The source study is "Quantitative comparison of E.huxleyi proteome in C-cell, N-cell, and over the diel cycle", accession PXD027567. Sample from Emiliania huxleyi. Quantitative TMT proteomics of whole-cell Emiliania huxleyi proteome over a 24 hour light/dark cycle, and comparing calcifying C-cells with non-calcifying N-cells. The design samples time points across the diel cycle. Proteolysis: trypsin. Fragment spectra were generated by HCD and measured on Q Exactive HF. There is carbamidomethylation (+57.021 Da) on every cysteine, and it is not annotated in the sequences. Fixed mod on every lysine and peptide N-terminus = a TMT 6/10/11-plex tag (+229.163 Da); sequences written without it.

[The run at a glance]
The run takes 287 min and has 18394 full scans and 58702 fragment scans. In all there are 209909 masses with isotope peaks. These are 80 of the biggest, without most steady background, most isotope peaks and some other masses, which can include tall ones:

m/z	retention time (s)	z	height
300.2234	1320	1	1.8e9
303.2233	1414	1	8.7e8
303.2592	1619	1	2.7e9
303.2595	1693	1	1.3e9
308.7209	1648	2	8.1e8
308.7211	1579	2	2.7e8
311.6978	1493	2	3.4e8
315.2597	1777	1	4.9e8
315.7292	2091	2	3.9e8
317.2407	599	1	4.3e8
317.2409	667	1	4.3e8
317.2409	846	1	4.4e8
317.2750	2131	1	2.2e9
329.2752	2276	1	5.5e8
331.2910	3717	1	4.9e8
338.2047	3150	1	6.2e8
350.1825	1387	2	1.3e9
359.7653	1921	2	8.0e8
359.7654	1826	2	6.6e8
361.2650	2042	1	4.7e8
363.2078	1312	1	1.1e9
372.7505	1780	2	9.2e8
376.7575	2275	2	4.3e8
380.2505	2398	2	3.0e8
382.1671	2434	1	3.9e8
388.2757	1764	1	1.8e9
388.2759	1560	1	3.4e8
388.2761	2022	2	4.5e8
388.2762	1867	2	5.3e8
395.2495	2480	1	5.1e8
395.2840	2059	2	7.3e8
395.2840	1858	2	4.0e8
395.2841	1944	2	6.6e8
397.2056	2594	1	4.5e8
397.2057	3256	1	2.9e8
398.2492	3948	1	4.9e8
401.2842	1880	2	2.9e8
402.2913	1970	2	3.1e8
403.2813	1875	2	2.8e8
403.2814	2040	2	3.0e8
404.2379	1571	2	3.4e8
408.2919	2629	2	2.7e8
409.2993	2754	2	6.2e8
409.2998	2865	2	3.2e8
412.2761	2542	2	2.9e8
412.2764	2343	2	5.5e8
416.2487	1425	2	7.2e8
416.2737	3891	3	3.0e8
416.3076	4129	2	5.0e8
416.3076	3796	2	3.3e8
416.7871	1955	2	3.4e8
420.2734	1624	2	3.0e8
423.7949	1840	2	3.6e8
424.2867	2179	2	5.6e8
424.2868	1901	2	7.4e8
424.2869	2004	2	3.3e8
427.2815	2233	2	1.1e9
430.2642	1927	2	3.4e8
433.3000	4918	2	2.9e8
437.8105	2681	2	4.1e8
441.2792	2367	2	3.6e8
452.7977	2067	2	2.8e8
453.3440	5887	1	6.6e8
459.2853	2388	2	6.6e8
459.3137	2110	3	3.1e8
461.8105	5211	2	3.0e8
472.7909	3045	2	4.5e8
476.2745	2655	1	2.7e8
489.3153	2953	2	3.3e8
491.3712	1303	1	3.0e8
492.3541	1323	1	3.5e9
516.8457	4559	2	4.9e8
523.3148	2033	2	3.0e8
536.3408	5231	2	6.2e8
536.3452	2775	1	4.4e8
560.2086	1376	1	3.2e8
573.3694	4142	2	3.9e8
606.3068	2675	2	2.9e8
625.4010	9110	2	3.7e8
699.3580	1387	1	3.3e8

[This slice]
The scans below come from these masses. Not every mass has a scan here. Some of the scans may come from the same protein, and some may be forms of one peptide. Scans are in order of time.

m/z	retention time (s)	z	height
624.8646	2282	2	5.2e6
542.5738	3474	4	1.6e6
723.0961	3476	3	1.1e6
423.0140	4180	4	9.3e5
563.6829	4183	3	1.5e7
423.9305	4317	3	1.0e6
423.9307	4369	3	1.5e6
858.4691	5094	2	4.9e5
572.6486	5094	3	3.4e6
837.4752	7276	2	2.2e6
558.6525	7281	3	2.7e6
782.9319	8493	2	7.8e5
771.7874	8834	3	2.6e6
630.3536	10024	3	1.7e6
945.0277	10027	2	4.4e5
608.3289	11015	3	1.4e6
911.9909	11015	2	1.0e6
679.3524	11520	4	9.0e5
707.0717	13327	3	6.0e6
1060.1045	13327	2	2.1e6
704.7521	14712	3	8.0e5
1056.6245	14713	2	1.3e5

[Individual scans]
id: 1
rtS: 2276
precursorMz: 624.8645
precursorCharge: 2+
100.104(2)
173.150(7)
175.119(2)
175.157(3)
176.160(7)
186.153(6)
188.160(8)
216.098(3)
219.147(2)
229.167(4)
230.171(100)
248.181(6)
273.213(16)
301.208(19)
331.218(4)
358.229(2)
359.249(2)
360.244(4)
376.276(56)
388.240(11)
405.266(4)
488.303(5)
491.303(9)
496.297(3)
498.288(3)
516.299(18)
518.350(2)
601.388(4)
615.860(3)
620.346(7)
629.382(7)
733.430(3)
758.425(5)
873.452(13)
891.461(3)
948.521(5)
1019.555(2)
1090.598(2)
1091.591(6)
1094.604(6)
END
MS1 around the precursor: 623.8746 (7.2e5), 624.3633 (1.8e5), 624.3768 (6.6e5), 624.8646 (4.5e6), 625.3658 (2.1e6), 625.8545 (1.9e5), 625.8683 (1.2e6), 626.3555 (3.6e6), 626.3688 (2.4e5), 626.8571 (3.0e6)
Fragment assignments:
ion	m/z
intact tag	230.171
y1	376.276
b1	301.208
b3	516.299
a1	273.213
b6	873.452
b2	388.240
y2	491.303
b4	629.382
y3	620.346
y6	948.521
a3	488.303
b5	758.425
a4	601.388
a2	360.244
b3-H2O	498.288
y4	733.430
internal SQ	216.098
precursor-H2O++	615.860
y1-NH3	359.249
Potential peptides:
1) ASQIEDK (confidence 99%)
Protein: CRAL-TRIO domain-containing protein (EMIHUDRAFT_349824, R1EAZ3)

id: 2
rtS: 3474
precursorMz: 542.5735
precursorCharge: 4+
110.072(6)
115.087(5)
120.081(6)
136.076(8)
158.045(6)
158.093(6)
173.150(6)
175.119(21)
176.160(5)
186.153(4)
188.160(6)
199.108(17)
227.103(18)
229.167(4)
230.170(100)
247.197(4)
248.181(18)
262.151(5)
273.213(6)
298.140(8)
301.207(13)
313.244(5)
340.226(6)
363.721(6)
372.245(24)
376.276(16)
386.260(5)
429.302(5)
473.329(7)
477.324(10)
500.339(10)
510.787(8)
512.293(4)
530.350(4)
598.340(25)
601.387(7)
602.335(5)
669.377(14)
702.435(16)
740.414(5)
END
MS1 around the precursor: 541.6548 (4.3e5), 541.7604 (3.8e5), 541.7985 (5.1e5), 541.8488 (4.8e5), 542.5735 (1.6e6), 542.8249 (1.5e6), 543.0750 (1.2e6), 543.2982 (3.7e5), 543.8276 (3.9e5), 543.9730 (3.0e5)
Fragment assignments:
ion	m/z
intact tag	230.170
b4	598.340
b2	372.245
y1	376.276
y4	702.435
b5	669.377
b1	301.207
internal AAK	500.339
y2	477.324
internal APE	298.140
y7++	601.387
a1	273.213
b6	740.414
y5++	530.350
Potential peptides:
1) AAPEAAPEAAKPQTK (confidence 99%)
Protein: Redoxin domain-containing protein (EMIHUDRAFT_98076, R1FRB6)

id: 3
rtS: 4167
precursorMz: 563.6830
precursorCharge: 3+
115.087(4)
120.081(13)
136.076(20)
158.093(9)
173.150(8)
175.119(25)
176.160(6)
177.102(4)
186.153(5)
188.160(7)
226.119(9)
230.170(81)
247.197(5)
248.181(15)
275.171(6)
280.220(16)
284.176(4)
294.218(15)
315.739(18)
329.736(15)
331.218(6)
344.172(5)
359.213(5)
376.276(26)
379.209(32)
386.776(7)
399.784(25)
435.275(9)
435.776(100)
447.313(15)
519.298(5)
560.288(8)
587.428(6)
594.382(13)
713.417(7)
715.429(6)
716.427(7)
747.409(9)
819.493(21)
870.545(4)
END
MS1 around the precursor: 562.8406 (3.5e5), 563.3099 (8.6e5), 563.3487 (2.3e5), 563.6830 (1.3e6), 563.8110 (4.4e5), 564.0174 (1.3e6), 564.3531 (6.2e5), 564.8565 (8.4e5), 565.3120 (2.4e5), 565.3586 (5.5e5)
Fragment assignments:
ion	m/z
b4++	435.776
intact tag	230.170
y1	376.276
y5	819.493
b1++	294.218
y2	447.313
b2++	329.736
Imm-F	120.081
y3	594.382
b1	587.428
b4	870.545
Potential peptides:
1) KAPDPQFAK (confidence 99%)
Protein: CRAL-TRIO domain-containing protein (EMIHUDRAFT_349824, R1EAZ3)

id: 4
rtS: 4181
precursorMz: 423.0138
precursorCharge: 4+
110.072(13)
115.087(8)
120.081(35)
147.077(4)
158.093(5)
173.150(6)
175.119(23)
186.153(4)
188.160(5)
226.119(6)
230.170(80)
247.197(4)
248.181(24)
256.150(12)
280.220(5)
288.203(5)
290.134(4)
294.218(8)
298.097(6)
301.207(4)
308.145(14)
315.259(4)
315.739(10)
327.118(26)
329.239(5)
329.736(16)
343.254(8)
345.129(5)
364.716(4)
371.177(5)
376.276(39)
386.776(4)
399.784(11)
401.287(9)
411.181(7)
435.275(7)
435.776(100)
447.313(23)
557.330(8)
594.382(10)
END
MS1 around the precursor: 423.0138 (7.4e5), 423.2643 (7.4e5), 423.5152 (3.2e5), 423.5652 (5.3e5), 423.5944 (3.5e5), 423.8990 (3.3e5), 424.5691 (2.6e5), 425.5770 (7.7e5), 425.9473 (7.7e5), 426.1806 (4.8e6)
Same neutral mass as scan 3, in a different charge state and at about the same time. Shared peaks include scan 3's b1++, b2++, b4++, y1, y2 and y3.
Fragment assignments:
ion	m/z
b4++	435.776
intact tag	230.170
y1	376.276
Imm-F	120.081
y2	447.313
b2++	329.736
y3	594.382
b1++	294.218
Potential peptides:
1) KAPDPQFAK (confidence 99%)
Protein: CRAL-TRIO domain-containing protein (EMIHUDRAFT_349824, R1EAZ3)

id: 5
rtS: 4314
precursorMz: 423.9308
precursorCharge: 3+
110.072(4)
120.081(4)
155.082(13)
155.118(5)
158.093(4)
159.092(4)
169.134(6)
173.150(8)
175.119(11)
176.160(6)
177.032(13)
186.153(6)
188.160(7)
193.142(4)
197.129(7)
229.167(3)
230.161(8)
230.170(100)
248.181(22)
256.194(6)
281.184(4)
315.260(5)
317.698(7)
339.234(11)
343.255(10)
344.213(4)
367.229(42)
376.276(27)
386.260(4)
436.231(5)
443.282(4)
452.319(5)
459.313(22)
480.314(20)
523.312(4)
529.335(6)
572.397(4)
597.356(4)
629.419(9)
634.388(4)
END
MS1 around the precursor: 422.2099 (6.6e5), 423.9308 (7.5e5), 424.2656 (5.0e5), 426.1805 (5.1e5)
Fragment assignments:
ion	m/z
intact tag	230.170
b1	367.229
y1	376.276
y2-CH4SO	459.313
b2	480.314
a1	339.234
y4-CH4SO	629.419
b4++	317.698
a2	452.319
b4	634.388
Imm-H	110.072
y2	523.312
y3-CH4SO	572.397
Potential peptides:
1) HLPGLM[Oxidation]K (confidence 99%)
Protein: Redoxin domain-containing protein (EMIHUDRAFT_98076, R1FRB6)

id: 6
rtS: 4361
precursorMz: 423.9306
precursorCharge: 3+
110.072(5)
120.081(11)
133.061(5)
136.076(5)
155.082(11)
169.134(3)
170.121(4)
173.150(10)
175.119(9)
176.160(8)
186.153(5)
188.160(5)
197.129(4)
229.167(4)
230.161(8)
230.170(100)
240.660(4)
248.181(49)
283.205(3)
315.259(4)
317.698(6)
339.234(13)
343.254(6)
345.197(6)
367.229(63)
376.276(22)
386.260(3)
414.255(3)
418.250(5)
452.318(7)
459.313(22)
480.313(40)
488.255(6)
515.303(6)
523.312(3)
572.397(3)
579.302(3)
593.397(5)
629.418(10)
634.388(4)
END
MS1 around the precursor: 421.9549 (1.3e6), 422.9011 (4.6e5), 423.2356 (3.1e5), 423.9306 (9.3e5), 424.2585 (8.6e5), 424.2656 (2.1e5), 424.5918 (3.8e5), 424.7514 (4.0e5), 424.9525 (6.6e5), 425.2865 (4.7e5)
Same precursor as scan 5. Shared peaks include that scan's b1, b2, b4, b4++, y1 and y2.
Fragment assignments:
ion	m/z
intact tag	230.170
b1	367.229
b2	480.313
y1	376.276
y2-CH4SO	459.313
a1	339.234
y4-CH4SO	629.418
a2	452.318
b4++	317.698
precursor-NH3+++	418.250
Imm-H	110.072
b4	634.388
b2++	240.660
y3-CH4SO	572.397
y2	523.312
Potential peptides:
1) HLPGLM[Oxidation]K (confidence 99%)
Protein: Redoxin domain-containing protein (EMIHUDRAFT_98076, R1FRB6)

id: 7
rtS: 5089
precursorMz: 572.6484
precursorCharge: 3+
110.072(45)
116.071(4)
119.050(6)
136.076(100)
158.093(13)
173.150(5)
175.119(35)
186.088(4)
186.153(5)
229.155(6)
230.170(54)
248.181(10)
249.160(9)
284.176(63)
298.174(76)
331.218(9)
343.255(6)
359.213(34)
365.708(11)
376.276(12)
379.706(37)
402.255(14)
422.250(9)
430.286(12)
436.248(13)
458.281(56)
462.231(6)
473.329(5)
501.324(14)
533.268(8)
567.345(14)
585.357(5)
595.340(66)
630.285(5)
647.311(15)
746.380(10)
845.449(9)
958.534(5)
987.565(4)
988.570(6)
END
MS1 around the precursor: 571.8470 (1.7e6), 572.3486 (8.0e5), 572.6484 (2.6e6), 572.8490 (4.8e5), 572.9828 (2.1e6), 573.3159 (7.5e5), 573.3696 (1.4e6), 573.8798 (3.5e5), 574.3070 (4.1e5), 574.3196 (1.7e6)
Fragment assignments:
ion	m/z
Imm-Y	136.076
b3++	298.174
b3	595.340
b2	458.281
intact tag	230.170
Imm-H	110.072
b4++	379.706
y1	175.119
b1	359.213
y6	647.311
a3	567.345
y1-NH3	158.093
b5++	436.248
a2	430.286
y7	746.380
a1	331.218
y8	845.449
y5	533.268
y4	462.231
y9	958.534
y6-NH3	630.285
internal NA	186.088
Potential peptides:
1) EVHYLVVNAASER (confidence 99%)
Protein: CRAL-TRIO domain-containing protein (EMIHUDRAFT_349824, R1EAZ3)

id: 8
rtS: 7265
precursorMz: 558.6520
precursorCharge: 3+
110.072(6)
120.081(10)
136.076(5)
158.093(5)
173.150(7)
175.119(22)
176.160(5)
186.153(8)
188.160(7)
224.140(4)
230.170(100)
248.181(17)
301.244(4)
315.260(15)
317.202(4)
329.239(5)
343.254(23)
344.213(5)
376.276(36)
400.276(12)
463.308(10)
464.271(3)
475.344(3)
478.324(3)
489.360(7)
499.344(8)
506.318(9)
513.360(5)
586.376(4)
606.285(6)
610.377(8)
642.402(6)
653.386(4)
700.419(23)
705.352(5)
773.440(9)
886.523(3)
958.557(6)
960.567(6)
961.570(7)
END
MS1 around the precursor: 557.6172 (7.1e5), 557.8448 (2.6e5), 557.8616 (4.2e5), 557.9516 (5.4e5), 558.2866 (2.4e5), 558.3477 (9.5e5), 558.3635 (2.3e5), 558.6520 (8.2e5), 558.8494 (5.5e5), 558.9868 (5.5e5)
Fragment assignments:
ion	m/z
intact tag	230.170
b1	343.254
b5	700.419
y1	175.119
a1	315.260
b2	400.276
b3	499.344
y5	606.285
y1-NH3	158.093
y6	705.352
b4	586.376
Potential peptides:
1) LGVSNVAVVTTNDR (confidence 99%)
Protein: Redoxin domain-containing protein (EMIHUDRAFT_98076, R1FRB6)

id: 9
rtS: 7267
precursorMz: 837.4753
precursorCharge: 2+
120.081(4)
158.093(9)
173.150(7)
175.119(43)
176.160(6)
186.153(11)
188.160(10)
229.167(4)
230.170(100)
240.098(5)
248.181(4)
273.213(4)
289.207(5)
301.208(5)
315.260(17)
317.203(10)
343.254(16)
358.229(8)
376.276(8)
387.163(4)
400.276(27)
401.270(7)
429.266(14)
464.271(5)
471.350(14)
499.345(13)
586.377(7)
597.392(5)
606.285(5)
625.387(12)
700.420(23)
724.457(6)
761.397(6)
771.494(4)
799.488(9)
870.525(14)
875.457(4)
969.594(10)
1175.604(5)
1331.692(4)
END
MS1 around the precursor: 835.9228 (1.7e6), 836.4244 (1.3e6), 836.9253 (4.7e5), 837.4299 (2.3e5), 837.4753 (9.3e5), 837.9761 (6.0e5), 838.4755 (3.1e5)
The same neutral mass as scan 8, at another charge and at about the same time. Recurring here: scan 8's b1, b2, b3, b4, b5, y1 and y5.
Fragment assignments:
ion	m/z
intact tag	230.170
y1	175.119
b2	400.276
b5	700.420
a1	315.260
b1	343.254
b7	870.525
a3	471.350
b3	499.345
b8	969.594
b6	799.488
y1-NH3	158.093
b4	586.377
y11	1175.604
y5	606.285
y8	875.457
a6	771.494
y13	1331.692
y3-NH3	387.163
Potential peptides:
1) LGVSNVAVVTTNDR (confidence 99%)
Protein: Redoxin domain-containing protein (EMIHUDRAFT_98076, R1FRB6)

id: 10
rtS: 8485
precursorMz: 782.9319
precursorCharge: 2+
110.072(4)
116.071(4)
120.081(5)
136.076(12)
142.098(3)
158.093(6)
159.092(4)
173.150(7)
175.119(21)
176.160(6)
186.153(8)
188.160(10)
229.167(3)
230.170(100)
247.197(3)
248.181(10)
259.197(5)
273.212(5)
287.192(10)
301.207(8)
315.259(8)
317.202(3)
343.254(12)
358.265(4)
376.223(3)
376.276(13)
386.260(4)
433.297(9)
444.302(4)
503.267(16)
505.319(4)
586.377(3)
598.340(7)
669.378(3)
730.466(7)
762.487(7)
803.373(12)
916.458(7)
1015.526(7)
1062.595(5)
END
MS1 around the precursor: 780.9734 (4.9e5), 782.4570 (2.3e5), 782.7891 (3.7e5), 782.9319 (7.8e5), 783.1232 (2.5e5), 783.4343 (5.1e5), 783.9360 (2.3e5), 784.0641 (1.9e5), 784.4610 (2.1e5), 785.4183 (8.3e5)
Fragment assignments:
ion	m/z
intact tag	230.170
y1	175.119
b3	503.267
Imm-Y	136.076
b6	803.373
b1	287.192
y6	762.487
b8	1015.526
b7	916.458
y1-NH3	158.093
a1	259.197
y9	1062.595
internal LVY	376.223
Potential peptides:
1) GTDQGDLVYLVR (confidence 99%)
Protein: CRAL-TRIO domain-containing protein (EMIHUDRAFT_349824, R1EAZ3)

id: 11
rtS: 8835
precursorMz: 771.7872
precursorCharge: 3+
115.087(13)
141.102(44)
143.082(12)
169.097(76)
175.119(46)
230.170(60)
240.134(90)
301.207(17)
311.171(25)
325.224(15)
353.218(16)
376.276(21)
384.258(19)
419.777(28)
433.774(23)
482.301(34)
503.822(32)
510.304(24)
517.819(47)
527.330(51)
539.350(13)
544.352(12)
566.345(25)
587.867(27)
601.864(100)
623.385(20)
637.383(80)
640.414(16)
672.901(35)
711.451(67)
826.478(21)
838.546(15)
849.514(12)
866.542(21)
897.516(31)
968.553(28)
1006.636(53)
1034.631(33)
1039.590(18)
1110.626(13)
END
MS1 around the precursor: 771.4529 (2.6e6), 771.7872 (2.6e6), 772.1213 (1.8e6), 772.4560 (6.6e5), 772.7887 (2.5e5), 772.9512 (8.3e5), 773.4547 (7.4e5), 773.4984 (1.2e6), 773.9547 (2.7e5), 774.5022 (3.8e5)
Fragment assignments:
ion	m/z
b11++	601.864
internal PAA	240.134
b12++	637.383
internal PA	169.097
y7	711.451
intact tag	230.170
a9	1006.636
y5	527.330
b9++	517.819
y1	175.119
internal PA-CO	141.102
b13++	672.901
b8++	482.301
b9	1034.631
y9	897.516
y10	968.553
internal PAAA	311.171
b10++	566.345
y5-NH3	510.304
b7++	433.774
b7	866.542
y8	826.478
y6-NH3	623.385
y11	1039.590
b1	301.207
y6	640.414
internal ALPA	353.218
a7	838.546
b3-NH3	539.350
y12	1110.626
internal AA-CO	115.087
internal AA	143.082
b7-NH3	849.514
Potential peptides:
1) AVRPAAAPAPAAAAADALPAAIR with an M+1 precursor (confidence 99%)
Protein: Redoxin domain-containing protein (EMIHUDRAFT_98076, R1FRB6)

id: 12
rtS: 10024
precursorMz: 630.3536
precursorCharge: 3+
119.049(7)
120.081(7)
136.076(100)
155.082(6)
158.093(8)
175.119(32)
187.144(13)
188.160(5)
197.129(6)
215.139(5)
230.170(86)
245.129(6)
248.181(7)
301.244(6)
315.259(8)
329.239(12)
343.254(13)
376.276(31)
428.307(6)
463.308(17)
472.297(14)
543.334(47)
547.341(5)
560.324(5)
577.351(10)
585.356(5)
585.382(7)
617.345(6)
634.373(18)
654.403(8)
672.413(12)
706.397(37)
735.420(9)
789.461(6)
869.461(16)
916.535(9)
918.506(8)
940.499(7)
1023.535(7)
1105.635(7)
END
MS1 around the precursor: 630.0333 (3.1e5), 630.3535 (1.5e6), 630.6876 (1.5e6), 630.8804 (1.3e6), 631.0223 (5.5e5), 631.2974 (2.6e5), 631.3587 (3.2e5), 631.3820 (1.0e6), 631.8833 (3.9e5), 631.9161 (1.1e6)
Fragment assignments:
ion	m/z
Imm-Y	136.076
intact tag	230.170
b3	543.334
b4	706.397
y1	376.276
y4	634.373
y2	463.308
b5	869.461
internal TL-CO	187.144
b1	329.239
y3	577.351
y5	735.420
b7-H2O	1023.535
b6	940.499
y4-NH3	617.345
a1	301.244
internal TL-H2O	197.129
b2	428.307
internal TL	215.139
y3-NH3	560.324
Potential peptides:
1) VVDYYATLTGNSK (confidence 99%)
Protein: ATP-dependent Clp protease proteolytic subunit (EMIHUDRAFT_356424, R1DLC8)

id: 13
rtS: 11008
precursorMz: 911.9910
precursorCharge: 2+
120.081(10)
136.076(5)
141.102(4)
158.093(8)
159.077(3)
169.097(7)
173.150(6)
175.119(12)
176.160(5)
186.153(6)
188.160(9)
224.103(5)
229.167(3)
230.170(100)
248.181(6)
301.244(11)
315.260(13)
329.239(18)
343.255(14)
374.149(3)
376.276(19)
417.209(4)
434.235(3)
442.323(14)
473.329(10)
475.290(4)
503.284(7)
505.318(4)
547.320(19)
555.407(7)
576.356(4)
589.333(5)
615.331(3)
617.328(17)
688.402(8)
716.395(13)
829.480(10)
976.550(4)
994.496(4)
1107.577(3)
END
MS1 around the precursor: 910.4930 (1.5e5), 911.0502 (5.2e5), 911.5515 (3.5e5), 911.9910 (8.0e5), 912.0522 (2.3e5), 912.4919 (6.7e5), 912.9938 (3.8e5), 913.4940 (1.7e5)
Fragment assignments:
ion	m/z
intact tag	230.170
y5	547.320
b3	617.328
b1	343.255
a1	315.260
b4	716.395
y1	175.119
Imm-F	120.081
b5	829.480
a4	688.402
y1-NH3	158.093
b2	503.284
a3	589.333
y9	994.496
b6	976.550
a2	475.290
y4-NH3	417.209
y4	434.235
y10	1107.577
internal CNV	374.149
Potential peptides:
1) LCNVIFANDITGTR (confidence 99%)
Protein: CRAL-TRIO domain-containing protein (EMIHUDRAFT_349824, R1EAZ3)

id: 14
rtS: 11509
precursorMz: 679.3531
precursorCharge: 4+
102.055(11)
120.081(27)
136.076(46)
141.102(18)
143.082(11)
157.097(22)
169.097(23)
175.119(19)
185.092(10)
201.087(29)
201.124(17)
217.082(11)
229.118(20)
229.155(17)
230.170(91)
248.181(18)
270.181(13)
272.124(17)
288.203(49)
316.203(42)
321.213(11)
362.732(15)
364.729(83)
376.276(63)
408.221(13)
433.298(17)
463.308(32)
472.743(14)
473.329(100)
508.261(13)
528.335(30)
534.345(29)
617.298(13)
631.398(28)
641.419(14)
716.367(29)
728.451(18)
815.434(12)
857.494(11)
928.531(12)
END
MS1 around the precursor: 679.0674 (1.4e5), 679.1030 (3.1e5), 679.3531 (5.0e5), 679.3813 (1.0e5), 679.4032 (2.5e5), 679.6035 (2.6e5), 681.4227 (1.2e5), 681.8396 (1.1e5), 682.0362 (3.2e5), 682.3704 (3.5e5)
Fragment assignments:
ion	m/z
intact tag	230.170
y5++	364.729
y1	376.276
y4++	316.203
y2	463.308
y3	534.345
b4	716.367
y4	631.398
y5	728.451
internal EAA	272.124
b3	617.298
y7	928.531
b5	815.434
Imm-E	102.055
y6	857.494
Potential peptides:
1) EEEVVEAAEVEAAEAAEPPASK with an M+1 precursor (confidence 90%)
Protein: Redoxin domain-containing protein (EMIHUDRAFT_98076, R1FRB6)

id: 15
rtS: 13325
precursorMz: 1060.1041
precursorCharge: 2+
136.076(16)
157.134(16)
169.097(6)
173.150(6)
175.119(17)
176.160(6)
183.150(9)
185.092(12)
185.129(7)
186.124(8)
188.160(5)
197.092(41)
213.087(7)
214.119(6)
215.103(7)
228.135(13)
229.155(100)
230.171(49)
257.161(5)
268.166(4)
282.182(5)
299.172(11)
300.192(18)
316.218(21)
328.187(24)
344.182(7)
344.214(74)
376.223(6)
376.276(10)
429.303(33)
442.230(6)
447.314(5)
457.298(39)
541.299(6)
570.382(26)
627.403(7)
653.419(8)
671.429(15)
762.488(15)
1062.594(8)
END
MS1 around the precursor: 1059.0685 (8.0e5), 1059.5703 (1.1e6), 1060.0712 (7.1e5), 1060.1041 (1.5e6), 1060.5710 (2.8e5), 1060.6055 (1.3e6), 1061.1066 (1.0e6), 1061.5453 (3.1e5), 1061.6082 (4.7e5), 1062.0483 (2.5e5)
Relative to scan 10, the neutral mass is about 554.34 Da heavier. The peaks in common include that scan's y1, y6 and y9.
Fragment assignments:
ion	m/z
b1	344.214
intact tag	230.171
b2	457.298
a2	429.303
b3	570.382
internal DLV	328.187
a1	316.218
y1	175.119
Imm-Y	136.076
y6	762.488
b4	671.429
b4-H2O	653.419
y9	1062.594
internal LVY	376.223
y2-NH3	257.161
Potential peptides:
1) NILTLGTDQGDLVYLVR (confidence 90%)
Protein: CRAL-TRIO domain-containing protein (EMIHUDRAFT_349824, R1EAZ3)

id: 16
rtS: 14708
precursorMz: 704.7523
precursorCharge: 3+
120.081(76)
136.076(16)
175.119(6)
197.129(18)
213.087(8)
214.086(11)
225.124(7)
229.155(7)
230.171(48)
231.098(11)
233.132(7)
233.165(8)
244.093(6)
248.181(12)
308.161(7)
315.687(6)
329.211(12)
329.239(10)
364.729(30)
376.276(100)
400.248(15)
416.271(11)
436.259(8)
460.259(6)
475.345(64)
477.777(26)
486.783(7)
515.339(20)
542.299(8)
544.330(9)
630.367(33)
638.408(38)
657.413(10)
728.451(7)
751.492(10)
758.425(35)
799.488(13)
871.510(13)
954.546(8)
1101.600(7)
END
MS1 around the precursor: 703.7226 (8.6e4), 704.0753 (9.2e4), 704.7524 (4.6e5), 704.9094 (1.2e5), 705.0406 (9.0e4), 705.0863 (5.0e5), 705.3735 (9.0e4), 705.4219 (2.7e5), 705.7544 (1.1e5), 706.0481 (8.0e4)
Fragment assignments:
ion	m/z
y1	376.276
Imm-F	120.081
y2	475.345
intact tag	230.171
y3	638.408
b5	758.425
b4	630.367
b3	515.339
Imm-Y	136.076
b6	871.510
internal TE	231.098
b2	416.271
b1	329.239
y4	751.492
internal TE-H2O	213.087
b7-H2O	954.546
b8	1101.600
internal DQ	244.093
Potential peptides:
1) VSVDQLTEFLLYVK (confidence 99%)
Protein: CRAL-TRIO domain-containing protein (EMIHUDRAFT_349824, R1EAZ3)

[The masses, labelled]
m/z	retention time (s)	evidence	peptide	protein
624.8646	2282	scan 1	ASQIEDK	CRAL-TRIO domain-containing protein (R1EAZ3)
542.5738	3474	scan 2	AAPEAAPEAAKPQTK	Redoxin domain-containing protein (R1FRB6)
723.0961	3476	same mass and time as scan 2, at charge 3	AAPEAAPEAAKPQTK	Redoxin domain-containing protein (R1FRB6)
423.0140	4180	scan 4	KAPDPQFAK	CRAL-TRIO domain-containing protein (R1EAZ3)
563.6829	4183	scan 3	KAPDPQFAK	CRAL-TRIO domain-containing protein (R1EAZ3)
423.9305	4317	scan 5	HLPGLM[Oxidation]K	Redoxin domain-containing protein (R1FRB6)
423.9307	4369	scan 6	HLPGLM[Oxidation]K	Redoxin domain-containing protein (R1FRB6)
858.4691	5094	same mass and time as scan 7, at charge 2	EVHYLVVNAASER	CRAL-TRIO domain-containing protein (R1EAZ3)
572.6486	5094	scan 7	EVHYLVVNAASER	CRAL-TRIO domain-containing protein (R1EAZ3)
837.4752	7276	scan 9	LGVSNVAVVTTNDR	Redoxin domain-containing protein (R1FRB6)
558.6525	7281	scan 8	LGVSNVAVVTTNDR	Redoxin domain-containing protein (R1FRB6)
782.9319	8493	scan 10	GTDQGDLVYLVR	CRAL-TRIO domain-containing protein (R1EAZ3)
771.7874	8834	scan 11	AVRPAAAPAPAAAAADALPAAIR with an M+1 precursor	Redoxin domain-containing protein (R1FRB6)
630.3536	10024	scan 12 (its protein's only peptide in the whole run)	VVDYYATLTGNSK	ATP-dependent Clp protease proteolytic subunit (R1DLC8) (rests on one peptide)
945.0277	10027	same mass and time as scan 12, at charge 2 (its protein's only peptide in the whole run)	VVDYYATLTGNSK	ATP-dependent Clp protease proteolytic subunit (R1DLC8) (rests on one peptide)
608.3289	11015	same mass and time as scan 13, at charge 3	LCNVIFANDITGTR	CRAL-TRIO domain-containing protein (R1EAZ3)
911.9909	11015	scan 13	LCNVIFANDITGTR	CRAL-TRIO domain-containing protein (R1EAZ3)
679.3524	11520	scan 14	EEEVVEAAEVEAAEAAEPPASK with an M+1 precursor	Redoxin domain-containing protein (R1FRB6)
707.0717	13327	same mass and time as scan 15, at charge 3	NILTLGTDQGDLVYLVR	CRAL-TRIO domain-containing protein (R1EAZ3)
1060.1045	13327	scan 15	NILTLGTDQGDLVYLVR	CRAL-TRIO domain-containing protein (R1EAZ3)
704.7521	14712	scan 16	VSVDQLTEFLLYVK	CRAL-TRIO domain-containing protein (R1EAZ3)
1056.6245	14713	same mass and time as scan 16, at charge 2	VSVDQLTEFLLYVK	CRAL-TRIO domain-containing protein (R1EAZ3)

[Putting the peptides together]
- Scans 1, 3, 4, 7, 10, 13, 15 and 16: 7 peptides of CRAL-TRIO domain-containing protein (EMIHUDRAFT_349824, R1EAZ3). These scans cover residues 140-163, 169-195 and 199-221 of its 318 residues.
- Scans 2, 5, 6, 8, 9, 11 and 14: 5 peptides of Redoxin domain-containing protein (EMIHUDRAFT_98076, R1FRB6). These scans cover residues 114-135, 162-184, 239-245, 253-266 and 399-413 of its 451 residues.